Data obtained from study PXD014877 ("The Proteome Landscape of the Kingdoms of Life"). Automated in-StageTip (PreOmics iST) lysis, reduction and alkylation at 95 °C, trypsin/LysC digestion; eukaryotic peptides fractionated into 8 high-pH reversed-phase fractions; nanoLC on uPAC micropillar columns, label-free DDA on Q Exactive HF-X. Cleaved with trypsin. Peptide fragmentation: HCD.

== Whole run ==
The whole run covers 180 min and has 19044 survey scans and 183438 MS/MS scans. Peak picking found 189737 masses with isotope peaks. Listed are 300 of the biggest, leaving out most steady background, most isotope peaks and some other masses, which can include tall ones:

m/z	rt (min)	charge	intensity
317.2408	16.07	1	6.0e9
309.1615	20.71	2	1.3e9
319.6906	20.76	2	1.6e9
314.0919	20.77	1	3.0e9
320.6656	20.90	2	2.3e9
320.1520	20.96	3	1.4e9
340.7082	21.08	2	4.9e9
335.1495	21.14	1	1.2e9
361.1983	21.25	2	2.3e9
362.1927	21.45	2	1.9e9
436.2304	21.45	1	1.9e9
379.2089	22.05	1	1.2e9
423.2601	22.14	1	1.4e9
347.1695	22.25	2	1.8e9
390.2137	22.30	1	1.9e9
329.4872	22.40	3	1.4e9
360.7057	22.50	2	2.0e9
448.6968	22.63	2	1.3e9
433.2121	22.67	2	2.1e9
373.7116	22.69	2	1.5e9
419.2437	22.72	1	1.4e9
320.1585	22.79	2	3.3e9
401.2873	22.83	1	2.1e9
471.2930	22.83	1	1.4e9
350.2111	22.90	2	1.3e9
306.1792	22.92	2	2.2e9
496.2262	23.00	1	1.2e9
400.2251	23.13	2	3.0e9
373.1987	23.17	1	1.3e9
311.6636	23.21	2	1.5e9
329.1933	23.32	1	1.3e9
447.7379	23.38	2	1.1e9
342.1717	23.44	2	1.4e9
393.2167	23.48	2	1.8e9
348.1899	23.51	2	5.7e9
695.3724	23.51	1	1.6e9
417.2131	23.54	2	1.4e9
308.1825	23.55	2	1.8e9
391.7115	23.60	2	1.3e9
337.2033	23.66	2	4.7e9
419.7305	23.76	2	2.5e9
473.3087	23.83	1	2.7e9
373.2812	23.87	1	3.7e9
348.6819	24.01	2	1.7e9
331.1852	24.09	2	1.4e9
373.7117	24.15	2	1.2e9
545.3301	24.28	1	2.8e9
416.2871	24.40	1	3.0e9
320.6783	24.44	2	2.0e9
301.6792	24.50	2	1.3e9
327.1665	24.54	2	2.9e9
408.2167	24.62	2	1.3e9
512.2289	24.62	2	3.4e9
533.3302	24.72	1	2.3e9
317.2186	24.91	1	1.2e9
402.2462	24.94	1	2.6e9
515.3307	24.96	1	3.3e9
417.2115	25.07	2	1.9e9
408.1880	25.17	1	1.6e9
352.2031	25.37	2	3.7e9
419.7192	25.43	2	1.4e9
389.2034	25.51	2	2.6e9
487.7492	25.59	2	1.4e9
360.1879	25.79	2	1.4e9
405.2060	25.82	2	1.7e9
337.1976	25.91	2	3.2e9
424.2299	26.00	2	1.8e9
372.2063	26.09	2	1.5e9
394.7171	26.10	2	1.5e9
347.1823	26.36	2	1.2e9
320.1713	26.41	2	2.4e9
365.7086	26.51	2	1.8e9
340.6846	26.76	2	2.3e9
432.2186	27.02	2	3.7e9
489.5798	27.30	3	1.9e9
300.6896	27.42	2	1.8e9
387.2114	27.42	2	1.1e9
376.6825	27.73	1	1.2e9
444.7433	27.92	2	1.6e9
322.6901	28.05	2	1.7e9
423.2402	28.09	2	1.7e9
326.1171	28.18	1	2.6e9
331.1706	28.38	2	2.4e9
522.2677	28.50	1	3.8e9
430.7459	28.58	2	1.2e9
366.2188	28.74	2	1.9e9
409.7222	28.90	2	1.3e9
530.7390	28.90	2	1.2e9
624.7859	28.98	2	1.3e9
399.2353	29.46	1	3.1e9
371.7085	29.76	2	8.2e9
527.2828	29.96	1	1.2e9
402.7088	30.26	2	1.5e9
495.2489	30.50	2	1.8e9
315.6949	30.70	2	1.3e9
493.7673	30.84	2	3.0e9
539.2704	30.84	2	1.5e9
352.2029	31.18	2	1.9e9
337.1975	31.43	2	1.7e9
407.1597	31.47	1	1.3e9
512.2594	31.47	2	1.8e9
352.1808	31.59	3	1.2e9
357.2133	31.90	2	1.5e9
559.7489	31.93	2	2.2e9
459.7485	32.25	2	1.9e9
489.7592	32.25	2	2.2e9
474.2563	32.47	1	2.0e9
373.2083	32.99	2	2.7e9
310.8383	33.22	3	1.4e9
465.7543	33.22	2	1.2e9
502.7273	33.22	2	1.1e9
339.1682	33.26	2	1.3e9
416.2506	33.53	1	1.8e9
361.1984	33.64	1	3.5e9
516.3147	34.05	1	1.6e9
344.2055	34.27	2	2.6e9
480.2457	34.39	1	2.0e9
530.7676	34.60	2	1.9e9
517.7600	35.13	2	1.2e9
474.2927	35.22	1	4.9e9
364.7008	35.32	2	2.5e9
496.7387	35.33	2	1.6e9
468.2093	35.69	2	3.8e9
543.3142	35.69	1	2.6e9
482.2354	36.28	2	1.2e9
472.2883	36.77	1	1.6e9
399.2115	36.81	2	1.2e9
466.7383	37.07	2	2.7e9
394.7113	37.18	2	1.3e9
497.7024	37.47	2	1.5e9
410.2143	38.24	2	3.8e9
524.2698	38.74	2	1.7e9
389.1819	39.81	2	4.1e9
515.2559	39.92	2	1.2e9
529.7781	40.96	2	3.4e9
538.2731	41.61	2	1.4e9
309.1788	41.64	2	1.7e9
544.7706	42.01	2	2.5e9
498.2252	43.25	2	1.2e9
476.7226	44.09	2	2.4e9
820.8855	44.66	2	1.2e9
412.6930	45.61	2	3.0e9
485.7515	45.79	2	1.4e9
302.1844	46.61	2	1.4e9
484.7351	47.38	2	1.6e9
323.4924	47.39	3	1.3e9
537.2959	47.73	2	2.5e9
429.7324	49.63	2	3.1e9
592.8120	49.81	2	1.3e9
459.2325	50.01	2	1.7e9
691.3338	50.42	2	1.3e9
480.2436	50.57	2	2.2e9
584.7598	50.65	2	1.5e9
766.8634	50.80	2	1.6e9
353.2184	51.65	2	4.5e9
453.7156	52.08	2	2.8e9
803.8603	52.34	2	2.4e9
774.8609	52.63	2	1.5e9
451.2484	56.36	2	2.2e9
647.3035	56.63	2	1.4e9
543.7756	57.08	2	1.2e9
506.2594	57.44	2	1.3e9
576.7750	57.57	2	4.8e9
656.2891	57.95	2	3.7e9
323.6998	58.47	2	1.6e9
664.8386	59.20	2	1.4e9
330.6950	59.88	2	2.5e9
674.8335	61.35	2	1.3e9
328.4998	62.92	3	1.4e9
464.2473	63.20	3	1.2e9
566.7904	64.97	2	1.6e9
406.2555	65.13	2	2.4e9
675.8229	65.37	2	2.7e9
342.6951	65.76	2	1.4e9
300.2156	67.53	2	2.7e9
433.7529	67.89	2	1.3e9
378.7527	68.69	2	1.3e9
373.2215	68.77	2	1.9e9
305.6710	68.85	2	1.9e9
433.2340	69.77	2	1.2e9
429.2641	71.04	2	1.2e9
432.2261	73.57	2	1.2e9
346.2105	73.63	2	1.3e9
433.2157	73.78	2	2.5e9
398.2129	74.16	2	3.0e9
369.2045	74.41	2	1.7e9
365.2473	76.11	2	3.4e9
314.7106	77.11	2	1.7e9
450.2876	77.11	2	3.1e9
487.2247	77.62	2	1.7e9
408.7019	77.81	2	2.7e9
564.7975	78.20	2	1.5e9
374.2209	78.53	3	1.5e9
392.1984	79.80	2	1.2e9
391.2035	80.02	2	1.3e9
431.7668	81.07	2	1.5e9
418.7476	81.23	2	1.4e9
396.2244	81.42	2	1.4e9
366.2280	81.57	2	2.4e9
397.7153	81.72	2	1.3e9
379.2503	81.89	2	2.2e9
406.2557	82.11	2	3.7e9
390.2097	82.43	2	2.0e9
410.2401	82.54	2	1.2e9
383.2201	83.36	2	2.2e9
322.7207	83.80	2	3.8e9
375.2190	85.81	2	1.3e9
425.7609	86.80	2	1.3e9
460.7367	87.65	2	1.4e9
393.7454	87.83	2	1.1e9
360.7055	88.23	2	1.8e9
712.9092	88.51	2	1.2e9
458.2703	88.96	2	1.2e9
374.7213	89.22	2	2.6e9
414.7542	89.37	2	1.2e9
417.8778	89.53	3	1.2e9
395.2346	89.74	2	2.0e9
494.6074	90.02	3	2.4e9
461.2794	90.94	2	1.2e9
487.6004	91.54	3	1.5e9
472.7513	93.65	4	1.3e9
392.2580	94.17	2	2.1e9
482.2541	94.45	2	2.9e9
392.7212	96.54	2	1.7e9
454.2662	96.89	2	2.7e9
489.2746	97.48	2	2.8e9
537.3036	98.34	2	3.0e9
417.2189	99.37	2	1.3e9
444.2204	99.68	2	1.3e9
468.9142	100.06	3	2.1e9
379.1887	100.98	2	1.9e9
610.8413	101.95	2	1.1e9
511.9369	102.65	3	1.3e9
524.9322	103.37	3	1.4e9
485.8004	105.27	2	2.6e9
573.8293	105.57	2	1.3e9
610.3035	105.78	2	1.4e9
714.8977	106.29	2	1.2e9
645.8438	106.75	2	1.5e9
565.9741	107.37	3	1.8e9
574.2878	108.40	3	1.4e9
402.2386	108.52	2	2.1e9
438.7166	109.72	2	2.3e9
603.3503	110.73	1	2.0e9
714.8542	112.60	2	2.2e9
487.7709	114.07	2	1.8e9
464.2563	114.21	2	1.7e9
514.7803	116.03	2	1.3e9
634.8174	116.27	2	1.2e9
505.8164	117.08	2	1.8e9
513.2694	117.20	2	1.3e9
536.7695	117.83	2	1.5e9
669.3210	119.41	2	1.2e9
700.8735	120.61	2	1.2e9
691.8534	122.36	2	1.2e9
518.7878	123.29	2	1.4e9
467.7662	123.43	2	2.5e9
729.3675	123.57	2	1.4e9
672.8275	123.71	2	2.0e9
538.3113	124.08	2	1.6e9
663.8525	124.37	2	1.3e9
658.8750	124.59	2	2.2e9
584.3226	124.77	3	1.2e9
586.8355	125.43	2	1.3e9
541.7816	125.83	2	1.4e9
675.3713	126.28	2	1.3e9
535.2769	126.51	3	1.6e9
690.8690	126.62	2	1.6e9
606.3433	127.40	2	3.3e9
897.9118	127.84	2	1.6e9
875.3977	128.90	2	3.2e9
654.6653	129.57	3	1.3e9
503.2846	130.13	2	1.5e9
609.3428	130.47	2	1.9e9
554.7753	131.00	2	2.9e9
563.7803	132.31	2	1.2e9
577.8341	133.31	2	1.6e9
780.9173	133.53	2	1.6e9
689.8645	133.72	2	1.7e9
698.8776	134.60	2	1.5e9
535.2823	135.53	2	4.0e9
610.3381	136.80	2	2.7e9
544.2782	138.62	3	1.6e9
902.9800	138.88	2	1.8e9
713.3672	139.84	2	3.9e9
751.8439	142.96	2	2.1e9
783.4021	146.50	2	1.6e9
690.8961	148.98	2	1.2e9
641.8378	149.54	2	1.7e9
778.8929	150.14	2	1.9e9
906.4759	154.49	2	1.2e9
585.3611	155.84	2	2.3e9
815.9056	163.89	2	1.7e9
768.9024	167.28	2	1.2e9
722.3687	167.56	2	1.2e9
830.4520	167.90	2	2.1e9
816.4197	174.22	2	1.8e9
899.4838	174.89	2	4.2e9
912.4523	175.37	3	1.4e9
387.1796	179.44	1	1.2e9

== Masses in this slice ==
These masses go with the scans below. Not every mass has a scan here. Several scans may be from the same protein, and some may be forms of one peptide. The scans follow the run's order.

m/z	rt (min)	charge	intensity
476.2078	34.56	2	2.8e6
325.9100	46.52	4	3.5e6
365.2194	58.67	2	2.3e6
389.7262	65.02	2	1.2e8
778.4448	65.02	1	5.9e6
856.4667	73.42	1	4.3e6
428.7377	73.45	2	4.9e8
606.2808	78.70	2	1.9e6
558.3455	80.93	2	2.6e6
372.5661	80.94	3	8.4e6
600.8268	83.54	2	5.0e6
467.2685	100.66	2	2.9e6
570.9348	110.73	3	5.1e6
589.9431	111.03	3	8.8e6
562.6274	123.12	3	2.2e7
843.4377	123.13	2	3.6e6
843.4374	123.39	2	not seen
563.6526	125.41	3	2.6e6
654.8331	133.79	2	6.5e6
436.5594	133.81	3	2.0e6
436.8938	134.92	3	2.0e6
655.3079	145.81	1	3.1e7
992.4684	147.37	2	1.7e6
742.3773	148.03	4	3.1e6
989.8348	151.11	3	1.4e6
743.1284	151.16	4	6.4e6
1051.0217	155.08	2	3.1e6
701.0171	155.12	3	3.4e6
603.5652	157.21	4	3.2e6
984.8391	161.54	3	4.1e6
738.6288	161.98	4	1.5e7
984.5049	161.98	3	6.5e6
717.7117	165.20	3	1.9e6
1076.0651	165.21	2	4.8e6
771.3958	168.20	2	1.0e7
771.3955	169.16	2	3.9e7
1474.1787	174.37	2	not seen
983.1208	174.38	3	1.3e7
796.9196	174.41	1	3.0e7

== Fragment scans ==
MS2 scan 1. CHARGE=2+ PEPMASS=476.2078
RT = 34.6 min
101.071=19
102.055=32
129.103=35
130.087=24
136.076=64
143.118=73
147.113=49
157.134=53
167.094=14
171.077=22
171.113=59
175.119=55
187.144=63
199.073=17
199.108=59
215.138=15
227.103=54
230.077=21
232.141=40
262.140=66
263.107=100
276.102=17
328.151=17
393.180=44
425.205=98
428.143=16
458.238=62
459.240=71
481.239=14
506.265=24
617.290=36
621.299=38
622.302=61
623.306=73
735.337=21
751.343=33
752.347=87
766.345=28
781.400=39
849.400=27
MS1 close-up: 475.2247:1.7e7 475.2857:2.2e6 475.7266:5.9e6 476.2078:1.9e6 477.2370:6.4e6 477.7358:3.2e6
Fragment annotation:
- y1, 147.113
- y2, 262.140
- y3, 393.180
- y4, 506.265
- y6, 735.337
- y1-H2O, 129.103
- y1-NH3, 130.087
- b2-H2O, 199.073
- b4-H2O, 428.143
- a1, 102.055
Candidate peptides: {"ESNN[+0.9840]IMDK": "very likely, 90%", "ESN[+0.9840]NIMDK": "long shot, 10%"}
Same sequence; the site is what is uncertain.
From: Isoleucine--tRNA ligase, cytoplasmic (IARS, A0A8V1AAK5)

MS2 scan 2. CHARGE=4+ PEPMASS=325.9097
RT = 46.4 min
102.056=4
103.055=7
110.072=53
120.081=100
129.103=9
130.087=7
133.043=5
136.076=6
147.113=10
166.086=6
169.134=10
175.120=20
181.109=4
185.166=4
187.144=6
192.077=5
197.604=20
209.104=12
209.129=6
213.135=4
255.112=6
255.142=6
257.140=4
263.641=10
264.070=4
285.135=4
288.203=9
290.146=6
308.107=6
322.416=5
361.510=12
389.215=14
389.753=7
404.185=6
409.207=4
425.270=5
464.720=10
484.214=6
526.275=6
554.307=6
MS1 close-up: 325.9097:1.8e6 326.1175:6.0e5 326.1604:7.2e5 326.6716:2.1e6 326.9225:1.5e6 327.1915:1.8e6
Fragment annotation:
- y1, 175.120
- y2, 290.146
- y3, 389.215
- y4, 526.275
- y4^2, 263.641
- y7^2, 409.207
- y9^3, 361.510
- y8-NH3^2, 464.720
- int. AH-CO, 181.109
- int. AH, 209.104
- int. FH-CO, 257.140
- int. FH, 285.135
- imm H, 110.072
- imm F, 120.081
Candidate peptides: {"FAHQSGFHVDR": "near certain, 99%"}
From: Isoleucine--tRNA ligase, cytoplasmic (IARS, A0A8V1AAK5)

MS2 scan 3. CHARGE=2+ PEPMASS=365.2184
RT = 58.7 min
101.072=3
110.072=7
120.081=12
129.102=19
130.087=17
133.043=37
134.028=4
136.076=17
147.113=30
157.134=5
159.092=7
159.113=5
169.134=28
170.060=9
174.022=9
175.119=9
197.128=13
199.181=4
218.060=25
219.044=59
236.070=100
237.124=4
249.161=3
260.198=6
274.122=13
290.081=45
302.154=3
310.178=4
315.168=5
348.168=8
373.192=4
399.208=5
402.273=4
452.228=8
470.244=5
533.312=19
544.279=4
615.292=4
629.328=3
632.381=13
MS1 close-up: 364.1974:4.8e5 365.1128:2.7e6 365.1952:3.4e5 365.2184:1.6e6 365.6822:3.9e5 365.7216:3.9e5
Fragment annotation:
- y1, 147.113
- y2, 260.198
- y4, 402.273
- y5, 533.312
- y6, 632.381
- b2, 197.128
- b4, 399.208
- b5, 470.244
- y1-H2O, 129.102
- y1-NH3, 130.087
- b5-H2O, 452.228
- a2, 169.134
- int. MAA, 274.122
- int. VMA, 302.154
- int. VMAA, 373.192
Candidate peptides: {"PVMAAIK": "near certain, 99%"}
From: Isoleucine--tRNA ligase, cytoplasmic (IARS, A0A8V1AAK5)

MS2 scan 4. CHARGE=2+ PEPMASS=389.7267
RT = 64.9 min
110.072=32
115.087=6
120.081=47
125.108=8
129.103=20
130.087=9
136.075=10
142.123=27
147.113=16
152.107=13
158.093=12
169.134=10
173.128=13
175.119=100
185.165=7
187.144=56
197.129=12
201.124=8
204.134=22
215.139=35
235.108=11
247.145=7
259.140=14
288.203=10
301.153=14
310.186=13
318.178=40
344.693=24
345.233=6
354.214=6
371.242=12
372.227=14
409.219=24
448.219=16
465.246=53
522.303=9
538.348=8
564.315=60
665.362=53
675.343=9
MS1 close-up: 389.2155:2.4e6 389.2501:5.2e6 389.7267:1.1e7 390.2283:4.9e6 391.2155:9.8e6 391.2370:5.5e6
Fragment annotation:
- y1, 147.113
- y2, 204.134
- y3, 318.178
- y4, 465.246
- y5, 564.315
- y6, 665.362
- b2, 215.139
- y1-H2O, 129.103
- y1-NH3, 130.087
- y3-NH3, 301.153
- y4-NH3, 448.219
- b2-H2O, 197.129
- a2, 187.144
- int. TV-CO, 173.128
- int. TV, 201.124
- int. VF, 247.145
- imm F, 120.081
Candidate peptides: {"LTVFNGK": "near certain, 98%"}
From: Isoleucine--tRNA ligase, cytoplasmic (IARS, A0A8V1AAK5)

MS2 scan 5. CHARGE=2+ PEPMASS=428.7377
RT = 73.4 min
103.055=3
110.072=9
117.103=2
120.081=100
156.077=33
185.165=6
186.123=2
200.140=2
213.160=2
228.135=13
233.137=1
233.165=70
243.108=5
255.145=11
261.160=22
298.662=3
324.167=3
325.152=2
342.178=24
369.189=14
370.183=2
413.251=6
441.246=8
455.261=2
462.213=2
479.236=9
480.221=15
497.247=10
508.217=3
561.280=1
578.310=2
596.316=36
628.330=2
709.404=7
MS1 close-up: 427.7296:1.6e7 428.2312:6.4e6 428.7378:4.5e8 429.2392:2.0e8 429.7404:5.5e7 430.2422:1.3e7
Fragment annotation:
- y1, 156.077
- y2, 255.145
- y3, 369.189
- y4, 497.247
- y5, 596.316
- y5^2, 298.662
- y6, 709.404
- b2, 261.160
- y4-H2O, 479.236
- y4-NH3, 480.221
- a2, 233.165
- int. LV-CO, 185.165
- int. VQ-CO, 200.140
- int. LV, 213.160
- int. VQ, 228.135
- int. QN, 243.108
- int. VQN, 342.178
- int. VQNV, 441.246
- int. LVQN, 455.261
- imm H, 110.072
- imm F, 120.081
Candidate peptides: {"FLVQNVH": "near certain, 99%"}
From: Isoleucine--tRNA ligase, cytoplasmic (IARS, A0A8V1AAK5)

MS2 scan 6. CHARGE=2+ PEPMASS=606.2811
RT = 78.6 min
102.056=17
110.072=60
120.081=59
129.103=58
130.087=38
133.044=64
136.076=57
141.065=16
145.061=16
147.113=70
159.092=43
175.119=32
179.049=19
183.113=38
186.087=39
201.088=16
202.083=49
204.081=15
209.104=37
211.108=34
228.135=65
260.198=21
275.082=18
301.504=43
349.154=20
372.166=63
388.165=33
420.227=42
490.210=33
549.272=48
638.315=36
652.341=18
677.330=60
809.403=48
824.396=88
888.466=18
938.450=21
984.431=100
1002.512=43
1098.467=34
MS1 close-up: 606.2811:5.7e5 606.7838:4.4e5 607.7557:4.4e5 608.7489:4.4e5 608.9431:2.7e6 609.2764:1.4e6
Fragment annotation:
- y1, 147.113
- y2, 260.198
- y3, 420.227
- y4, 549.272
- y5, 677.330
- y6, 824.396
- y7, 984.431
- y8, 1098.467
- b2, 228.135
- b3, 388.165
- y1-H2O, 129.103
- y1-NH3, 130.087
- b2-NH3, 211.108
- int. NC[+57.0215], 275.082
- imm E, 102.056
- imm F, 120.081
- imm C(cam), 133.044
Candidate peptides: {"LNC[+57.0215]FQEC[+57.0215]LK": "near certain, 99%"}
From: Isoleucine--tRNA ligase, cytoplasmic (IARS, A0A8V1AAK5)

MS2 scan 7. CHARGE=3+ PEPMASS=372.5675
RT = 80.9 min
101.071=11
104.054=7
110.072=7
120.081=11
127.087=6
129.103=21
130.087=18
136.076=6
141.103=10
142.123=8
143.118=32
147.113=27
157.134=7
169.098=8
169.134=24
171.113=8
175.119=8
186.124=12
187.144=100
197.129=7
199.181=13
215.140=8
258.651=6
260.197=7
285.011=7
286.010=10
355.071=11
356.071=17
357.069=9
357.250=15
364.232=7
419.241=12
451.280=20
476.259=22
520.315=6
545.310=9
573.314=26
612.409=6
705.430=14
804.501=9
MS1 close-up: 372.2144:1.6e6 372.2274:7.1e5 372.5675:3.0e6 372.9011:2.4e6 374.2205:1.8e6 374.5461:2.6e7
Fragment annotation:
- y1, 147.113
- y2, 260.197
- y3, 357.250
- y4, 520.315
- y5, 705.430
- y6, 804.501
- y7^2, 451.280
- b2, 215.140
- y1-H2O, 129.103
- y1-NH3, 130.087
- b2-H2O, 197.129
- a2, 187.144
- int. PVK[+57.0215]Y, 545.310
- imm Y, 136.076
Candidate peptides: {"TIPVK[+57.0215]YPLK": "very likely, 90%"}
From: Isoleucine--tRNA ligase, cytoplasmic (IARS, A0A8V1AAK5)

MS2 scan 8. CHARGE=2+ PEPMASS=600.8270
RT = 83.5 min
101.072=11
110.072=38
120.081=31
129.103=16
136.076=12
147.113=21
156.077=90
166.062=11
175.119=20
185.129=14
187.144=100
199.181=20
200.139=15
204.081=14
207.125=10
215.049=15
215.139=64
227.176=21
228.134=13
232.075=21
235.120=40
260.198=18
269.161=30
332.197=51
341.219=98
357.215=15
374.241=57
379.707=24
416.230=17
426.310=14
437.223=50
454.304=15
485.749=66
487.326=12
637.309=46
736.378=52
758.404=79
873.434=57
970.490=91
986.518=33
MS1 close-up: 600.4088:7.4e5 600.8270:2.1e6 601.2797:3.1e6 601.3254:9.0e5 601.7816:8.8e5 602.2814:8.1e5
Fragment annotation:
- y1, 147.113
- y7, 758.404
- y7^2, 379.707
- y8, 873.434
- y8^2, 437.223
- y9, 986.518
- b2, 215.139
- y1-H2O, 129.103
- a2, 187.144
- imm Q, 101.072
Candidate peptides: {"TLIDPASVQEK": "very likely, 90%"}
From: Isoleucine--tRNA ligase, cytoplasmic (IARS, A0A8V1AAK5)

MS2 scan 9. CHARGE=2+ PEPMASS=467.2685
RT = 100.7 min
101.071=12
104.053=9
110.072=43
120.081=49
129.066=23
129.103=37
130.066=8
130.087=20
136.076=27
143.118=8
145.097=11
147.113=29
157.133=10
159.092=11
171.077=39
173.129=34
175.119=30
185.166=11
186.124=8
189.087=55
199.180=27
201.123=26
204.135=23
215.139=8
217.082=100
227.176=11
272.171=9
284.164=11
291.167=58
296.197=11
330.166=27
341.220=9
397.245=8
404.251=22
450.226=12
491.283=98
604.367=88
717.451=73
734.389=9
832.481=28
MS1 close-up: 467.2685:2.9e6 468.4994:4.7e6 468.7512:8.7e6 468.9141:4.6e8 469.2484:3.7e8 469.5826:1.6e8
Fragment annotation:
- y1, 147.113
- y2, 204.135
- y3, 291.167
- y4, 404.251
- y5, 491.283
- y6, 604.367
- y7, 717.451
- y8, 832.481
- b2, 217.082
- b3, 330.166
- y1-H2O, 129.103
- y1-NH3, 130.087
- y2-H2O, 186.124
- a2, 189.087
- int. LS-CO, 173.129
- int. LL-CO, 199.180
- int. LS, 201.123
- int. LL, 227.176
Candidate peptides: {"TDLLSLSGK": "near certain, 99%"}
From: Isoleucine--tRNA ligase, cytoplasmic (IARS, A0A8V1AAK5)

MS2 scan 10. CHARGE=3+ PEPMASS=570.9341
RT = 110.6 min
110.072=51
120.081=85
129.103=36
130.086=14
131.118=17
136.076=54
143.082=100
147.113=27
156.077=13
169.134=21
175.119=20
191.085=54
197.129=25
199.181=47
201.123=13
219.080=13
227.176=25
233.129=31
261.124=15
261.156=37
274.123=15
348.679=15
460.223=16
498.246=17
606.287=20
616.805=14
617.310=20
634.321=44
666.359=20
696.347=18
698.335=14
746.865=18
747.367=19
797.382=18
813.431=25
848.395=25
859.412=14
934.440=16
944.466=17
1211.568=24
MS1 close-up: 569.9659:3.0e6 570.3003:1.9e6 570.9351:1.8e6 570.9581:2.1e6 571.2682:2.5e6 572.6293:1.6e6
Fragment annotation:
- y1, 147.113
- y2, 261.156
- y5, 634.321
- y6, 797.382
- y7, 934.440
- y10^2, 616.805
- y11^2, 698.335
- y12^2, 746.865
- y12^3, 498.246
- b2, 219.080
- y1-H2O, 129.103
- y1-NH3, 130.086
- a2, 191.085
- int. PY-CO, 233.129
- int. PY, 261.124
- int. PYAQ, 460.223
- int. PYAQVH, 696.347
- imm H, 110.072
- imm F, 120.081
- imm Y, 136.076
- y10^2 iso1, 617.310
- y12^2 iso1, 747.367
Candidate peptides: {"SMPYAQVHYPFENK": "near certain, 99%"}
From: Isoleucine--tRNA ligase, cytoplasmic (IARS, A0A8V1AAK5)

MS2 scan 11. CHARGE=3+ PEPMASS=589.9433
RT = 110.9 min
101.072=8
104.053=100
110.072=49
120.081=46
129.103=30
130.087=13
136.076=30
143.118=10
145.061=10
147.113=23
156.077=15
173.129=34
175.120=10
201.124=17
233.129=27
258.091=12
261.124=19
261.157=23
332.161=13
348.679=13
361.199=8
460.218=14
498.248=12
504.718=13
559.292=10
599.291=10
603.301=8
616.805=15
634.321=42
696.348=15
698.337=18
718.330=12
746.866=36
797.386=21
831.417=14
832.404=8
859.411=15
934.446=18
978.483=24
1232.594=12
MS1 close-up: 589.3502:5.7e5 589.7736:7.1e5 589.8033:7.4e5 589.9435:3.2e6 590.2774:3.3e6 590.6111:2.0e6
Against scan 10, this peptide measures about 57.03 Da heavier. The peaks in common include that scan's y2, y5, y6, y7, y10^2, y11^2, y12^2 and y12^3.
Fragment annotation:
- y1, 147.113
- y2, 261.157
- y5, 634.321
- y6, 797.386
- y7, 934.446
- y10, 1232.594
- y10^2, 616.805
- y11^2, 698.337
- y12^2, 746.866
- y12^3, 498.248
- b2, 145.061
- y1-H2O, 129.103
- y1-NH3, 130.087
- b3-H2O, 258.091
- int. PY-CO, 233.129
- int. PY, 261.124
- int. PYA, 332.161
- int. PYAQ, 460.218
- int. PYAQV, 559.292
- int. PYAQVH, 696.348
- imm Q, 101.072
- imm M, 104.053
- imm H, 110.072
- imm F, 120.081
- imm Y, 136.076
Candidate peptides: {"GSMPYAQVHYPFENK": "near certain, 99%"}
From: Isoleucine--tRNA ligase, cytoplasmic (IARS, A0A8V1AAK5)

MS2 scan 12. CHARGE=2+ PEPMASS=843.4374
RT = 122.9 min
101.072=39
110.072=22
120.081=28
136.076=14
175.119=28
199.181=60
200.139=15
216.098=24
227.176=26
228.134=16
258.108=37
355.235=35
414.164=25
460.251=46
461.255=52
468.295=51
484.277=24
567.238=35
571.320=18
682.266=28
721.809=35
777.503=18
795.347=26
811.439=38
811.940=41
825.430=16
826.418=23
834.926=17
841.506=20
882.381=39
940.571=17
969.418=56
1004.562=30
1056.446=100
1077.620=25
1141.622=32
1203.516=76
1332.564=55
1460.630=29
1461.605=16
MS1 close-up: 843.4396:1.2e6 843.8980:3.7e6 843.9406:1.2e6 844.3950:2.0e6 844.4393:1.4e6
Fragment annotation:
- y1, 175.119
- y4, 468.295
- y7, 841.506
- y8, 1004.562
- y9, 1141.622
- y9^2, 571.320
- b2, 216.098
- y7-CH4SO, 777.503
- y8-CH4SO, 940.571
- y9-CH4SO, 1077.620
- b4-H2O, 414.164
- precursor-CH4SO^2, 811.439
- precursor-NH3^2, 834.926
- imm H, 110.072
- imm Y, 136.076
- precursor-CH4SO^2 iso1, 811.940
Candidate peptides: {"NTESIHYLM[+15.9949]LPPVR": "very likely, 90%"}
From: Isoleucine--tRNA ligase, cytoplasmic (IARS, A0A8V1AAK5)
Apparently also in the isolation window: LIQEFSSSLDTC[+57.0215]MR (2+), giving b2 227.176, b3 355.235, b4 484.277, y4 567.238, y5 682.266, y6 795.347, y7 882.381, y8 969.418, y9 1056.446, y10 1203.516, y11 1332.564

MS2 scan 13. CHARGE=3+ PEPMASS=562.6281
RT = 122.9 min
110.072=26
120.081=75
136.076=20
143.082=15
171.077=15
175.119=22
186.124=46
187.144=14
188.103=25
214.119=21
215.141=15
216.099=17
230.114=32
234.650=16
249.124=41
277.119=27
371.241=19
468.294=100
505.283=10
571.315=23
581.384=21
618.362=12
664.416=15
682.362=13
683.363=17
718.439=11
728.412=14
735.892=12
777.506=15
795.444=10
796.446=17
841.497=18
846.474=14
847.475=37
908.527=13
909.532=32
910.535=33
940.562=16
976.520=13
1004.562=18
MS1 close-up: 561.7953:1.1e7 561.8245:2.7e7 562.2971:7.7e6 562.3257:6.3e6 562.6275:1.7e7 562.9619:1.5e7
The same neutral mass as scan 12, in a different charge state and at about the same time. Recurring here: scan 12's b2, y1, y4, y7, y8 and y9^2.
Fragment annotation:
- y1, 175.119
- y3, 371.241
- y3^2, 186.124
- y4, 468.294
- y4^2, 234.650
- y5, 581.384
- y6, 728.412
- y7, 841.497
- y8, 1004.562
- y9^2, 571.315
- y12^2, 735.892
- b2, 216.099
- y6-CH4SO, 664.416
- y8-CH4SO, 940.562
- a2, 188.103
- imm H, 110.072
- imm Y, 136.076
Candidate peptides: {"NTESIHYLM[+15.9949]LPPVR": "near certain, 99%"}
From: Isoleucine--tRNA ligase, cytoplasmic (IARS, A0A8V1AAK5)

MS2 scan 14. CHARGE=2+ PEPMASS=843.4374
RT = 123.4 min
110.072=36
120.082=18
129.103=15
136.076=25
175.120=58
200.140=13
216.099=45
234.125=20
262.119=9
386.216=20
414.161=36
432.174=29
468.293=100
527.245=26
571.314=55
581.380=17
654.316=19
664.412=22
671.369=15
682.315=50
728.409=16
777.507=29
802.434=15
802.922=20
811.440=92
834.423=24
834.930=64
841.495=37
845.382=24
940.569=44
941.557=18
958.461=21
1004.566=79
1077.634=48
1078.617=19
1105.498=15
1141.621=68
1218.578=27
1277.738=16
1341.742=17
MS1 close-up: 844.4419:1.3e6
Same precursor as scan 12. Shared peaks include that scan's b2, y1, y4, y7, y8, y9 and y9^2.
Fragment annotation:
- y1, 175.120
- y4, 468.293
- y5, 581.380
- y6, 728.409
- y7, 841.495
- y8, 1004.566
- y9, 1141.621
- y9^2, 571.314
- y11, 1341.742
- y11^2, 671.369
- b2, 216.099
- b4, 432.174
- b6, 682.315
- b7, 845.382
- b8, 958.461
- b9, 1105.498
- b10, 1218.578
- y6-CH4SO, 664.412
- y8-CH4SO, 940.569
- y11-CH4SO, 1277.738
- b4-H2O, 414.161
- b5-H2O, 527.245
- precursor-CH4SO^2, 811.440
- precursor-H2O^2, 834.423
- precursor-NH3^2, 834.930
- imm H, 110.072
- imm Y, 136.076
Candidate peptides: {"NTESIHYLM[+15.9949]LPPVR": "near certain, 99%"}
From: Isoleucine--tRNA ligase, cytoplasmic (IARS, A0A8V1AAK5)

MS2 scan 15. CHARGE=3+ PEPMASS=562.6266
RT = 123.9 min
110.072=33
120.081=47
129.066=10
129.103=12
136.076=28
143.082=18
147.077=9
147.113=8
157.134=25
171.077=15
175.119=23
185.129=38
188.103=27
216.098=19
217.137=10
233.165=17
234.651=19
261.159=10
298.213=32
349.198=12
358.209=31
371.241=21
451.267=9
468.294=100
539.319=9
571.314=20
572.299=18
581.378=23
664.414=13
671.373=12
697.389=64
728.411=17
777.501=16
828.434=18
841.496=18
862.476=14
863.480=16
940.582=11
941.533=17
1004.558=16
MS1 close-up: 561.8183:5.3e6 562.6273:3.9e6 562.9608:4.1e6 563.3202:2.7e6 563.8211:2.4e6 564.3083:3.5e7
The same neutral mass as scan 12, in a different charge state. The peaks in common include that scan's b2, y1, y4, y7, y8 and y9^2.
Fragment annotation:
- y1, 175.119
- y3, 371.241
- y4, 468.294
- y4^2, 234.651
- y5, 581.378
- y6, 728.411
- y7, 841.496
- y8, 1004.558
- y9^2, 571.314
- y11^2, 671.373
- b2, 216.098
- y4-NH3, 451.267
- y6-CH4SO, 664.414
- y7-CH4SO, 777.501
- y9-CH4SO^2, 539.319
- a2, 188.103
- imm H, 110.072
- imm Y, 136.076
Candidate peptides: {"NTESIHYLM[+15.9949]LPPVR": "near certain, 99%"}
From: Isoleucine--tRNA ligase, cytoplasmic (IARS, A0A8V1AAK5)
Apparently also in the isolation window: ALLMPLEPNK (2+), giving y1 147.113, b2 185.129, b3 298.213, y3 358.209, y6 697.389, y7 828.434

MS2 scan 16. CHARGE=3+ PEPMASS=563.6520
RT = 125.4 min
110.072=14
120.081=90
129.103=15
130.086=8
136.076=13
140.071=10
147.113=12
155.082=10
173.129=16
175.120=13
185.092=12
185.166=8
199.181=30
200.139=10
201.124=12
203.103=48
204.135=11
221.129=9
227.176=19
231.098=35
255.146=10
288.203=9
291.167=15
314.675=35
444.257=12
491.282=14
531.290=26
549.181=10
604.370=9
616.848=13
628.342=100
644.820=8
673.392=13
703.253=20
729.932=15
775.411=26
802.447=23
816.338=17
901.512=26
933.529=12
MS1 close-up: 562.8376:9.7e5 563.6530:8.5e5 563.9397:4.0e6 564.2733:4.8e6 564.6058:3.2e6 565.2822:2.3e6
Relative to scan 9, the neutral mass is about 755.41 Da heavier. Shared peaks include that scan's y1, y2, y3, y5 and y6.
Fragment annotation:
- y1, 147.113
- y2, 204.135
- y3, 291.167
- y5, 491.282
- y6, 604.370
- y9, 933.529
- y11^2, 616.848
- y12^2, 673.392
- y13^2, 729.932
- b2, 231.098
- y1-H2O, 129.103
- y1-NH3, 130.086
- a2, 203.103
Candidate peptides: {"TELINK[+57.0215]TDLLSLSGK": "likely, 75%"}
From: Isoleucine--tRNA ligase, cytoplasmic (IARS, A0A8V1AAK5), if the peptide is right

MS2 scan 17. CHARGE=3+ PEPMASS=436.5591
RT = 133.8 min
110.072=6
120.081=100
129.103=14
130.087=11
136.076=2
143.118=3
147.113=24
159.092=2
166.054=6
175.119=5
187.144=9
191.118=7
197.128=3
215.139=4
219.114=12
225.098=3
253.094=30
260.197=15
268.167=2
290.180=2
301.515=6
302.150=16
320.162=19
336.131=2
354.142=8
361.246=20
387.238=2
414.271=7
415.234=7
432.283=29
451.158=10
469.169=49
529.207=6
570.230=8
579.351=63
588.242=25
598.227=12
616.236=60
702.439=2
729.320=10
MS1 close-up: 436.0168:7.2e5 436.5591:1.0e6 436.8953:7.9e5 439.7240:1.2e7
Fragment annotation:
- y1, 147.113
- y2, 260.197
- y3, 361.246
- y4, 432.283
- y5, 579.351
- y5^2, 290.180
- b2, 253.094
- b3, 354.142
- b4, 469.169
- b5, 616.236
- b6, 729.320
- y1-H2O, 129.103
- y1-NH3, 130.087
- y4-H2O, 414.271
- b3-H2O, 336.131
- b4-H2O, 451.158
- b5-H2O, 598.227
- a2, 225.098
- a5, 588.242
- int. TI-CO, 187.144
- int. FA-CO, 191.118
- int. TI-H2O, 197.128
- int. TI, 215.139
- int. FA, 219.114
- int. FAT-H2O, 302.150
- int. FAT, 320.162
- imm H, 110.072
- imm F, 120.081
Candidate peptides: {"DHTDFIFATIK": "near certain, 99%"}
From: Isoleucine--tRNA ligase, cytoplasmic (IARS, A0A8V1AAK5)

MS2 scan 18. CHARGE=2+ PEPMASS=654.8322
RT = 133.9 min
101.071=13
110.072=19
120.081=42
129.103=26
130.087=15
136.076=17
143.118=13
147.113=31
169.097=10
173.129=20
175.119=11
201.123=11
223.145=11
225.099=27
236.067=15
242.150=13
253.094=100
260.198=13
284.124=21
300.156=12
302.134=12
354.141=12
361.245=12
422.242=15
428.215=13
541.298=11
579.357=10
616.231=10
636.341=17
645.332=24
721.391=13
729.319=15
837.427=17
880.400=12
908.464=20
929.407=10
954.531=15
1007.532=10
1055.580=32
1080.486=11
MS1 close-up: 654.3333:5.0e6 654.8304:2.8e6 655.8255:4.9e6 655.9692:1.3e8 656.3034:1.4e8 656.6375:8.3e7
Fragment annotation:
- y1, 147.113
- y2, 260.198
- y3, 361.245
- y5, 579.357
- y8, 954.531
- y9, 1055.580
- b2, 253.094
- b3, 354.141
- b6, 729.319
- y1-H2O, 129.103
- y1-NH3, 130.087
- a2, 225.099
- precursor-H2O^2, 645.332
- imm H, 110.072
- imm F, 120.081
Candidate peptides: {"DHTDFIFATIK selected as M+1": "very likely, 90%"}
From: Isoleucine--tRNA ligase, cytoplasmic (IARS, A0A8V1AAK5)

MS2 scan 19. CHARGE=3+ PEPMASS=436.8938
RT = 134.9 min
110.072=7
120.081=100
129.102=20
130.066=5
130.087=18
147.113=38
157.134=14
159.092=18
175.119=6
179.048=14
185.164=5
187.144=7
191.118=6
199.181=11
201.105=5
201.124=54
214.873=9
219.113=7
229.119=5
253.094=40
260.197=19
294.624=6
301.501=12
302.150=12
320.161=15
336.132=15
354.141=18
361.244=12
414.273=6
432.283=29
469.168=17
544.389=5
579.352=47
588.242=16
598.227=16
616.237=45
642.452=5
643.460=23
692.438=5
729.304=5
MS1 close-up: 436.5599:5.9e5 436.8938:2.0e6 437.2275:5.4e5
Fragment annotation:
- y1, 147.113
- y2, 260.197
- y3, 361.244
- y4, 432.283
- y5, 579.352
- y6, 692.438
- b2, 253.094
- b3, 354.141
- b4, 469.168
- b5, 616.237
- y1-H2O, 129.102
- y1-NH3, 130.087
- y4-H2O, 414.273
- b3-H2O, 336.132
- b5-H2O, 598.227
- a5, 588.242
- int. FA-CO, 191.118
- int. FA, 219.113
- int. FAT-H2O, 302.150
- int. FAT, 320.161
- imm H, 110.072
- imm F, 120.081
Candidate peptides: {"DHTDFIFATIK selected as M+1": "near certain, 99%"}
From: Isoleucine--tRNA ligase, cytoplasmic (IARS, A0A8V1AAK5)

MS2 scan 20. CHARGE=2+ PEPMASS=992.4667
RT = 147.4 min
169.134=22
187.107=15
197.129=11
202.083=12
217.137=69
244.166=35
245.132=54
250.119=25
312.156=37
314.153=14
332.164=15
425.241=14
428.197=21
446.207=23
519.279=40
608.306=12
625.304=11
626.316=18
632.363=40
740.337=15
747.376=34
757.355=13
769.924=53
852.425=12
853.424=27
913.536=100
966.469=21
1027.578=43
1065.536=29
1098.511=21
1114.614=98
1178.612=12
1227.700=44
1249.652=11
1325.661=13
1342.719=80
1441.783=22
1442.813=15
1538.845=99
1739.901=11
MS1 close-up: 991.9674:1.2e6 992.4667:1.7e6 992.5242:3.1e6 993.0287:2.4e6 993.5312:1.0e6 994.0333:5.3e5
Fragment annotation:
- y8, 852.425
- y9, 966.469
- y10, 1065.536
- y11, 1178.612
- y12, 1249.652
- y14^2, 747.376
- y16^2, 853.424
- a2, 250.119
Candidate peptides: {"NYPDPM[+15.9949]AIVNSYGADALR selected as M+1": "very likely, 90%"}
From: Isoleucine--tRNA ligase, cytoplasmic (IARS, A0A8V1AAK5)

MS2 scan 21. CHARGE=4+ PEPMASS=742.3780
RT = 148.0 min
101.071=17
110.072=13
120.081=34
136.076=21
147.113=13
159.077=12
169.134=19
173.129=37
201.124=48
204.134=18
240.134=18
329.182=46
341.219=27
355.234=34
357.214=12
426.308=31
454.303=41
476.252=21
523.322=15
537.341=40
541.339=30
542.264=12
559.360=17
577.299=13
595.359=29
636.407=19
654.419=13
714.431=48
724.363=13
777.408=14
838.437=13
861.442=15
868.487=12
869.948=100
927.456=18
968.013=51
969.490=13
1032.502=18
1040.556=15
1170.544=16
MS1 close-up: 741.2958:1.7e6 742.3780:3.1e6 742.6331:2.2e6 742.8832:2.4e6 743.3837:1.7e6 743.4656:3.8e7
Fragment annotation:
- y1, 147.113
- y8, 868.487
- y14^2, 777.408
- y16^2, 869.948
- y18^2, 968.013
- b2, 159.077
- b10, 1032.502
- y2-NH3, 201.124
- y16-NH3^2, 861.442
- b3-H2O, 240.134
- imm Q, 101.071
- imm H, 110.072
- imm Y, 136.076
Candidate peptides: {"GTVGTLLM[+15.9949]ENPVGQNGLTYHGLLHETAK": "toss-up, 60%"}
From: Isoleucine--tRNA ligase, cytoplasmic (IARS, A0A8V1AAK5), if the peptide is right

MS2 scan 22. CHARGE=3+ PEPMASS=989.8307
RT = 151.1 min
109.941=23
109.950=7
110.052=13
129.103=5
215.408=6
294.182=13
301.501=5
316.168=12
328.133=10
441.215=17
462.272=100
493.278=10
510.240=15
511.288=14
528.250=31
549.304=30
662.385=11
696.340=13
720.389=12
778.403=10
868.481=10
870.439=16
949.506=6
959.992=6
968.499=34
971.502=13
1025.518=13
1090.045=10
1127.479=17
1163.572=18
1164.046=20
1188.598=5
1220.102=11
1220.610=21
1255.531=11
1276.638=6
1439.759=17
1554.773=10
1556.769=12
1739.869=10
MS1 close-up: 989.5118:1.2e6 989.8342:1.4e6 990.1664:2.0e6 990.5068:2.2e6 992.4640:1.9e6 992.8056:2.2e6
Fragment annotation:
- y8, 868.481
- y13, 1439.759
- y13^2, 720.389
- y14, 1554.773
- y16, 1739.869
- y16^2, 870.439
- y18^2, 968.499
- y19^2, 1025.518
- y20^2, 1090.045
- y21^2, 1163.572
- y22^2, 1220.102
- y23^2, 1276.638
- y1-H2O, 129.103
- y18-NH3^2, 959.992
- b6-H2O, 511.288
- int. LLHE, 493.278
- y22^2 iso1, 1220.610
Candidate peptides: {"GTVGTLLM[+15.9949]ENPVGQN[+0.9840]GLTYHGLLHETAK": "very likely, 90%"}
From: Isoleucine--tRNA ligase, cytoplasmic (IARS, A0A8V1AAK5)

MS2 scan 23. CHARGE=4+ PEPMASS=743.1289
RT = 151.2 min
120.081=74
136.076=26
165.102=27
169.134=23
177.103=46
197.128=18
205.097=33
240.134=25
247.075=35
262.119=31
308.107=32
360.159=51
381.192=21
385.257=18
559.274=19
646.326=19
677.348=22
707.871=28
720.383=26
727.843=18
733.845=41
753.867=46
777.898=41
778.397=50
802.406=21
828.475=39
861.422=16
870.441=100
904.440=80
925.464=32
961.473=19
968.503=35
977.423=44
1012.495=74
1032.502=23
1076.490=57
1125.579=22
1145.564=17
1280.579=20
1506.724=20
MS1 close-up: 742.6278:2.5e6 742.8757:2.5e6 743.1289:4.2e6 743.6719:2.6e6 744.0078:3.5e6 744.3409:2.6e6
Fragment annotation:
- y13^2, 720.383
- y14^2, 777.898
- y16^2, 870.441
- y18^2, 968.503
- b10, 1032.502
- y16-H2O^2, 861.422
- b3-H2O, 240.134
- imm Y, 136.076
- y14^2 iso1, 778.397
Candidate peptides: {"GTVGTLLM[+15.9949]ENPVGQN[+0.9840]GLTYHGLLHETAK selected as M+2": "toss-up, 40%"}
From: Isoleucine--tRNA ligase, cytoplasmic (IARS, A0A8V1AAK5), if the peptide is right

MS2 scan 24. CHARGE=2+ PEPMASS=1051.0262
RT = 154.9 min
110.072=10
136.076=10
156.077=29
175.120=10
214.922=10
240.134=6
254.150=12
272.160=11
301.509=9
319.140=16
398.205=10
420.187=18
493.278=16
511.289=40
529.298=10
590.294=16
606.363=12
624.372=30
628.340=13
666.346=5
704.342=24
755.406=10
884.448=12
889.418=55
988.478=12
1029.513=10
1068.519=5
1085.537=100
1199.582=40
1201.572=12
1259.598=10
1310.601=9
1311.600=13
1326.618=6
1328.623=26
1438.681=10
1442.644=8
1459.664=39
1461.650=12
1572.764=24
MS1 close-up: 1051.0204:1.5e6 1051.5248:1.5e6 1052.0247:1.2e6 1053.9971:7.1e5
Fragment annotation:
- y1, 156.077
- y2, 319.140
- y3, 420.187
- y5, 590.294
- y6, 704.342
- y8, 889.418
- y9, 988.478
- y10, 1085.537
- y11, 1199.582
- y12, 1328.623
- y13, 1459.664
- b6, 529.298
- y10-NH3, 1068.519
- y12-NH3, 1311.600
- y13-NH3, 1442.644
- b3-H2O, 240.134
- b5-H2O, 398.205
- b6-H2O, 511.289
- b7-H2O, 624.372
- b8-H2O, 755.406
- b9-H2O, 884.448
- int. PVG, 254.150
- int. GTL, 272.160
- imm H, 110.072
- imm Y, 136.076
Candidate peptides: {"GTVGTLLMENPVGQNGLTYH": "near certain, 99%"}
From: Isoleucine--tRNA ligase, cytoplasmic (IARS, A0A8V1AAK5)

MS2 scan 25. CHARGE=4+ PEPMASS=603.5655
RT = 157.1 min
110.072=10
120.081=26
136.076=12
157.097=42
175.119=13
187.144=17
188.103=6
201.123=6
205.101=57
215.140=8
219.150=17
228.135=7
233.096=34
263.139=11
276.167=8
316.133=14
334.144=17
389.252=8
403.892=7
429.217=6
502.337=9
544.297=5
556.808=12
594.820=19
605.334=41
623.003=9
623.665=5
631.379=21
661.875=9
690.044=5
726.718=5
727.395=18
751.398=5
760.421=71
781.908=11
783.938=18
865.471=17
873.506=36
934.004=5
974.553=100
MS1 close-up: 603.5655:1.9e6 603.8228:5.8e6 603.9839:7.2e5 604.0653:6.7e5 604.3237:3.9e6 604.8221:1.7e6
Fragment annotation:
- y1, 175.119
- y9^2, 556.808
- y10^2, 605.334
- y10^3, 403.892
- y11^2, 661.875
- y12^2, 727.395
- y13^2, 783.938
- y14^2, 865.471
- y15^2, 934.004
- y15^3, 623.003
- a2, 188.103
- imm H, 110.072
- imm Y, 136.076
Candidate peptides: {"NTESIHYLMLPPVREDLIDR": "very likely, 90%"}
From: Isoleucine--tRNA ligase, cytoplasmic (IARS, A0A8V1AAK5)

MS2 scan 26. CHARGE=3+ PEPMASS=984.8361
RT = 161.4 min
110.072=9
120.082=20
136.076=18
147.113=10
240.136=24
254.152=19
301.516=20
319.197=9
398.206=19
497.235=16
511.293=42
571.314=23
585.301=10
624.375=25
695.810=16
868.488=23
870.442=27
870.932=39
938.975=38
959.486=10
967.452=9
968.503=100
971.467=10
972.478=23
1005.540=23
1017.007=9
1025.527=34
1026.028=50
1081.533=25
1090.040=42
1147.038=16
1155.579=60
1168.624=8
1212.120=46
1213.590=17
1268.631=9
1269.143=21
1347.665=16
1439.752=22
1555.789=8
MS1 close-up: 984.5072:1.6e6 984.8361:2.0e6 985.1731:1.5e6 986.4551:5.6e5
Fragment annotation:
- y1, 147.113
- y3, 319.197
- y5, 585.301
- y8, 868.488
- y9, 1005.540
- y10, 1168.624
- y13, 1439.752
- y16^2, 870.442
- y18^2, 968.503
- y19^2, 1025.527
- y20^2, 1090.040
- y21^2, 1155.579
- y22^2, 1212.120
- y23^2, 1268.631
- y25^2, 1347.665
- y18-H2O^2, 959.486
- y19-NH3^2, 1017.007
- y20-NH3^2, 1081.533
- y21-NH3^2, 1147.038
- b3-H2O, 240.136
- b5-H2O, 398.206
- b6-H2O, 511.293
- b7-H2O, 624.375
- int. PVG, 254.152
- int. PVGQN[+0.9840], 497.235
- imm H, 110.072
- imm Y, 136.076
- y19^2 iso1, 1026.028
- y23^2 iso1, 1269.143
Candidate peptides: {"GTVGTLLMENPVGQN[+0.9840]GLTYHGLLHETAK selected as M+1": "very likely, 85%"}
From: Isoleucine--tRNA ligase, cytoplasmic (IARS, A0A8V1AAK5)

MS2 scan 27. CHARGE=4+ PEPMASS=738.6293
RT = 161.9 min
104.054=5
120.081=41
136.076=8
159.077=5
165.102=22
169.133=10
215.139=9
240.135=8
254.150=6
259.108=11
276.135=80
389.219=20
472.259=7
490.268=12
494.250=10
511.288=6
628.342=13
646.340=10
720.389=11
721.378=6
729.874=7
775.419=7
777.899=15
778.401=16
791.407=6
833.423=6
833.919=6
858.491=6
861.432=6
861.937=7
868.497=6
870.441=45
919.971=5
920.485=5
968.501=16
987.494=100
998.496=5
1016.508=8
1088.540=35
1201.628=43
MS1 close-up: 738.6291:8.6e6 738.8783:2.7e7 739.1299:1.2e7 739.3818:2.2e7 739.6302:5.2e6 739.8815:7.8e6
Relative to scan 22, the neutral mass is about 15.98 Da lighter. The peaks in common include that scan's y8, y13^2, y16^2 and y18^2.
Fragment annotation:
- y8, 868.497
- y13^2, 720.389
- y14^2, 777.899
- y16^2, 870.441
- y17^2, 919.971
- y18^2, 968.501
- b2, 159.077
- b10, 1016.508
- y15-NH3^2, 833.423
- y16-H2O^2, 861.432
- y16-NH3^2, 861.937
- b3-H2O, 240.135
- b6-H2O, 511.288
- b10-H2O, 998.496
- int. PVG, 254.150
- imm M, 104.054
- imm Y, 136.076
- y14^2 iso1, 778.401
- y15-NH3^2 iso1, 833.919
Candidate peptides: {"GTVGTLLMENPVGQN[+0.9840]GLTYHGLLHETAK": "very likely, 85%"}
From: Isoleucine--tRNA ligase, cytoplasmic (IARS, A0A8V1AAK5)

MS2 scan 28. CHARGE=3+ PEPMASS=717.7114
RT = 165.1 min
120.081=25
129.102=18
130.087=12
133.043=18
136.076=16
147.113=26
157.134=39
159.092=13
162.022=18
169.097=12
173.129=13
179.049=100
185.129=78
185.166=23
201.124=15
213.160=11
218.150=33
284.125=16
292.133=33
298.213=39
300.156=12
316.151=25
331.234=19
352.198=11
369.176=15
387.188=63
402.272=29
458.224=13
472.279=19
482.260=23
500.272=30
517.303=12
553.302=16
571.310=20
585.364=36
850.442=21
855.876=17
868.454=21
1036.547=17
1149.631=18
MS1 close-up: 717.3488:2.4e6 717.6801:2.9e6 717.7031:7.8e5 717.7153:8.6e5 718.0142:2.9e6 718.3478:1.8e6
Fragment annotation:
- y1, 179.049
- y2, 292.133
- b3, 352.198
- b9, 868.454
- b11, 1036.547
- b12, 1149.631
- b9-H2O, 850.442
- int. PDA, 284.125
- int. ALI, 298.213
- int. DAL, 300.156
- imm C(cam), 133.043
Candidate peptides: {"TLHVTTGSAPALINSPDALLC[+57.0215]": "very likely, 90%"}
From: Isoleucine--tRNA ligase, cytoplasmic (IARS, A0A8V1AAK5)

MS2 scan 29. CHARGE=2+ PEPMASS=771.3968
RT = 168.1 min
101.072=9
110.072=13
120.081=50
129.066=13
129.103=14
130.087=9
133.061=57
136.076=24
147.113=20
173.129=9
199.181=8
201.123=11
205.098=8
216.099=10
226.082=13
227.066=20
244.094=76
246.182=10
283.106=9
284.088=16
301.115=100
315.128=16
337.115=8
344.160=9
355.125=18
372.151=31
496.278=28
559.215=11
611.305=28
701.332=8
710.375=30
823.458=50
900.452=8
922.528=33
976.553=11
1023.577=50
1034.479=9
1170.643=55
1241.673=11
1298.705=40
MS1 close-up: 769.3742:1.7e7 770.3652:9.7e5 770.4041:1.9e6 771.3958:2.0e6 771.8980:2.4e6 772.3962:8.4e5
Fragment annotation:
- y1, 147.113
- y2, 246.182
- y4, 496.278
- y5, 611.305
- y6, 710.375
- y7, 823.458
- y8, 922.528
- y9, 1023.577
- y10, 1170.643
- y11, 1241.673
- y12, 1298.705
- b2, 244.094
- b3, 301.115
- b4, 372.151
- y1-H2O, 129.103
- y1-NH3, 130.087
- b2-H2O, 226.082
- b2-NH3, 227.066
- b3-H2O, 283.106
- b3-NH3, 284.088
- b4-NH3, 355.125
- b7-H2O, 701.332
- a2, 216.099
- a4, 344.160
- int. GA, 129.066
- int. TV-CO, 173.129
- int. TV, 201.123
- imm Q, 101.072
- imm F, 120.081
- imm Y, 136.076
Candidate peptides: {"DQGAFTVLVDSYVK": "near certain, 99%"}
From: Isoleucine--tRNA ligase, cytoplasmic (IARS, A0A8V1AAK5)

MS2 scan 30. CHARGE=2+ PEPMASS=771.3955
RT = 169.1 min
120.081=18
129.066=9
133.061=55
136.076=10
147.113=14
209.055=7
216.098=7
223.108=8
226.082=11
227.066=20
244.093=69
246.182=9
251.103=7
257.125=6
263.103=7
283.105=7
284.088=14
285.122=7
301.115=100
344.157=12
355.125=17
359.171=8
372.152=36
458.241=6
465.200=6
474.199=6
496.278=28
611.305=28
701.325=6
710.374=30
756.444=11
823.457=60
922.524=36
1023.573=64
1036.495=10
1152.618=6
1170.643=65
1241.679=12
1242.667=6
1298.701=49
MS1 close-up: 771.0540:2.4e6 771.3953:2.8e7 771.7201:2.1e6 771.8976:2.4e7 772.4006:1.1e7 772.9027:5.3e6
The same precursor as scan 29. The peaks in common include that scan's y5, y6, y7, y8, y9, y10, y11 and y12.
Fragment annotation:
- y1, 147.113
- y2, 246.182
- y4, 496.278
- y5, 611.305
- y6, 710.374
- y7, 823.457
- y8, 922.524
- y9, 1023.573
- y10, 1170.643
- y11, 1241.679
- y12, 1298.701
- b2, 244.093
- b3, 301.115
- b4, 372.152
- b2-H2O, 226.082
- b2-NH3, 227.066
- b3-H2O, 283.105
- b3-NH3, 284.088
- b4-NH3, 355.125
- b7-H2O, 701.325
- a2, 216.098
- a4, 344.157
- int. GA, 129.066
- int. SY-CO, 223.108
- int. SY, 251.103
- int. QGA, 257.125
- int. VDSY, 465.200
- imm F, 120.081
- imm Y, 136.076
Candidate peptides: {"DQGAFTVLVDSYVK": "near certain, 99%"}
From: Isoleucine--tRNA ligase, cytoplasmic (IARS, A0A8V1AAK5)

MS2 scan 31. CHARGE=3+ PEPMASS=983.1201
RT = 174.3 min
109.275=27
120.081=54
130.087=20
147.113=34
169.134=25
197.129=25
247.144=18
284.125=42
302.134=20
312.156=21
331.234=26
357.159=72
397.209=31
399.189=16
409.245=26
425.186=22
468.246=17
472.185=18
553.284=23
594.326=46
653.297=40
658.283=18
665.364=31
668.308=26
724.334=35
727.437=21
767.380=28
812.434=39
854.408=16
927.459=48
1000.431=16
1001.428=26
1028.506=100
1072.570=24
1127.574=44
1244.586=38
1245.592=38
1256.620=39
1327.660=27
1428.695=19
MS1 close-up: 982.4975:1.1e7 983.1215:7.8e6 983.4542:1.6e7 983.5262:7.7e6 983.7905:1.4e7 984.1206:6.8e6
Fragment annotation:
- y1, 147.113
- y3, 409.245
- y5, 594.326
- y6, 665.364
- y7, 812.434
- y8, 927.459
- y9, 1028.506
- y10, 1127.574
- y11, 1256.620
- y12, 1327.660
- y13, 1428.695
- b3, 302.134
- b4, 399.189
- b6, 658.283
- b8, 854.408
- y1-NH3, 130.087
- b3-H2O, 284.125
- int. VP-CO, 169.134
- int. VP, 197.129
- int. PVD, 312.156
- int. PVC[+57.0215], 357.159
- int. C[+57.0215]PVD, 472.185
- int. PVC[+57.0215]PV, 553.284
- int. PVC[+57.0215]PVD, 668.308
- imm F, 120.081
Candidate peptides: {"DSVPVC[+57.0215]PVDVSGC[+57.0215]FTAEVTDFAGQYVK": "near certain, 99%"}
From: Isoleucine--tRNA ligase, cytoplasmic (IARS, A0A8V1AAK5)

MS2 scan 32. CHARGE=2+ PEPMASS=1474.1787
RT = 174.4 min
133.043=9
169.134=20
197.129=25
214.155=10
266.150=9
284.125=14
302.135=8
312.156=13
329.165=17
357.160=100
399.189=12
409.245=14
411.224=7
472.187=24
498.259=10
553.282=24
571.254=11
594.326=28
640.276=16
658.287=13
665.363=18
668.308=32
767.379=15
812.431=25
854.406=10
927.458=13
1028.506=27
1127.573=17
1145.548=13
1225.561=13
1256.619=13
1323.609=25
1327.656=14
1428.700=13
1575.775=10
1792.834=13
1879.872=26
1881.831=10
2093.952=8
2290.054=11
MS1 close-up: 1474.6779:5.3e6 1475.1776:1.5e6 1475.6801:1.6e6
Same neutral mass as scan 31, at another charge and at about the same time. The peaks in common include scan 31's y6, y7, y8, y9, y10, y11, y12 and y13.
Fragment annotation:
- y3, 409.245
- y5, 594.326
- y6, 665.363
- y7, 812.431
- y8, 927.458
- y9, 1028.506
- y10, 1127.573
- y11, 1256.619
- y12, 1327.656
- y13, 1428.700
- y14, 1575.775
- y16, 1792.834
- y17, 1879.872
- y19, 2093.952
- y21, 2290.054
- y21^2, 1145.548
- y22^2, 1225.561
- y24^2, 1323.609
- b3, 302.135
- b4, 399.189
- b5, 498.259
- b6, 658.287
- b8, 854.406
- b3-H2O, 284.125
- b6-H2O, 640.276
- int. VP-CO, 169.134
- int. VP, 197.129
- int. PVD, 312.156
- int. PVC[+57.0215], 357.160
- int. PVDV, 411.224
- int. C[+57.0215]PVD, 472.187
- int. PVC[+57.0215]PV, 553.282
- int. PVC[+57.0215]PVD, 668.308
- imm C(cam), 133.043
Candidate peptides: {"DSVPVC[+57.0215]PVDVSGC[+57.0215]FTAEVTDFAGQYVK": "near certain, 99%"}
From: Isoleucine--tRNA ligase, cytoplasmic (IARS, A0A8V1AAK5)

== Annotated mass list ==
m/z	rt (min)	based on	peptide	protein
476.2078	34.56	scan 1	ESNN[+0.9840]IMDK (site uncertain)	IARS
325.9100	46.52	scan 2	FAHQSGFHVDR	IARS
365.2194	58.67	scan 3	PVMAAIK	IARS
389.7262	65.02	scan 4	LTVFNGK	IARS
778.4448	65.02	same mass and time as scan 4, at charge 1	LTVFNGK	IARS
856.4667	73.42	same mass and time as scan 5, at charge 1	FLVQNVH	IARS
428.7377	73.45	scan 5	FLVQNVH	IARS
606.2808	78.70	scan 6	LNC[+57.0215]FQEC[+57.0215]LK	IARS
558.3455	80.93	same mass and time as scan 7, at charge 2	TIPVK[+57.0215]YPLK	IARS
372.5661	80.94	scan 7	TIPVK[+57.0215]YPLK	IARS
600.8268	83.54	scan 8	TLIDPASVQEK	IARS
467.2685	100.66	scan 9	TDLLSLSGK	IARS
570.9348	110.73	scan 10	SMPYAQVHYPFENK	IARS
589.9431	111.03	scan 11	GSMPYAQVHYPFENK	IARS
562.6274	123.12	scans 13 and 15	NTESIHYLM[+15.9949]LPPVR	IARS
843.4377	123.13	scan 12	NTESIHYLM[+15.9949]LPPVR	IARS
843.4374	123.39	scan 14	NTESIHYLM[+15.9949]LPPVR	IARS
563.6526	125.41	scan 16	TELINK[+57.0215]TDLLSLSGK (uncertain)	IARS, if the peptide is right
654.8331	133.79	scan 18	DHTDFIFATIK selected as M+1	IARS
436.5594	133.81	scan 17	DHTDFIFATIK	IARS
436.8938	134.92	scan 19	DHTDFIFATIK selected as M+1	IARS
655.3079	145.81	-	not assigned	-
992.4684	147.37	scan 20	NYPDPM[+15.9949]AIVNSYGADALR selected as M+1	IARS
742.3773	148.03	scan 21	GTVGTLLM[+15.9949]ENPVGQNGLTYHGLLHETAK (uncertain)	IARS, if the peptide is right
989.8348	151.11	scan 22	GTVGTLLM[+15.9949]ENPVGQN[+0.9840]GLTYHGLLHETAK	IARS
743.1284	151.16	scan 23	GTVGTLLM[+15.9949]ENPVGQN[+0.9840]GLTYHGLLHETAK selected as M+2 (only a guess)	IARS, if the peptide is right
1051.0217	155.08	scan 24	GTVGTLLMENPVGQNGLTYH	IARS
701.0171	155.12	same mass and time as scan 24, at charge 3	GTVGTLLMENPVGQNGLTYH	IARS
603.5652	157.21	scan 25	NTESIHYLMLPPVREDLIDR	IARS
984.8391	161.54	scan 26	GTVGTLLMENPVGQN[+0.9840]GLTYHGLLHETAK selected as M+1	IARS
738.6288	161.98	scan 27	GTVGTLLMENPVGQN[+0.9840]GLTYHGLLHETAK	IARS
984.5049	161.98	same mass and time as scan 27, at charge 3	GTVGTLLMENPVGQN[+0.9840]GLTYHGLLHETAK	IARS
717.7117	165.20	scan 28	TLHVTTGSAPALINSPDALLC[+57.0215]	IARS
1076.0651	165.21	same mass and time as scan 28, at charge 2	TLHVTTGSAPALINSPDALLC[+57.0215]	IARS
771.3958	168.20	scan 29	DQGAFTVLVDSYVK	IARS
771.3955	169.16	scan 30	DQGAFTVLVDSYVK	IARS
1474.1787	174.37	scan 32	DSVPVC[+57.0215]PVDVSGC[+57.0215]FTAEVTDFAGQYVK	IARS
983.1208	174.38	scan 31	DSVPVC[+57.0215]PVDVSGC[+57.0215]FTAEVTDFAGQYVK	IARS
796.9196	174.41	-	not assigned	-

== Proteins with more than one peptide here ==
- Scans 1, 2, 3, 4, 5, 6, 7, 8, 9, 10, 11, 12, 13, 14, 15, 17, 18, 19, 20, 22, 24, 25, 26, 27, 28, 29, 30, 31 and 32: 20 peptides of Isoleucine--tRNA ligase, cytoplasmic (IARS, A0A8V1AAK5). These scans cover residues 41-49, 87-97, 317-330, 361-387, 547-561, 623-640, 678-684, 704-711, 803-833, 857-865, 928-934, 1045-1055, 1148-1154, 1161-1190 and 1208-1235 of its 1281 residues. Scans 16, 21 and 23 may belong here too.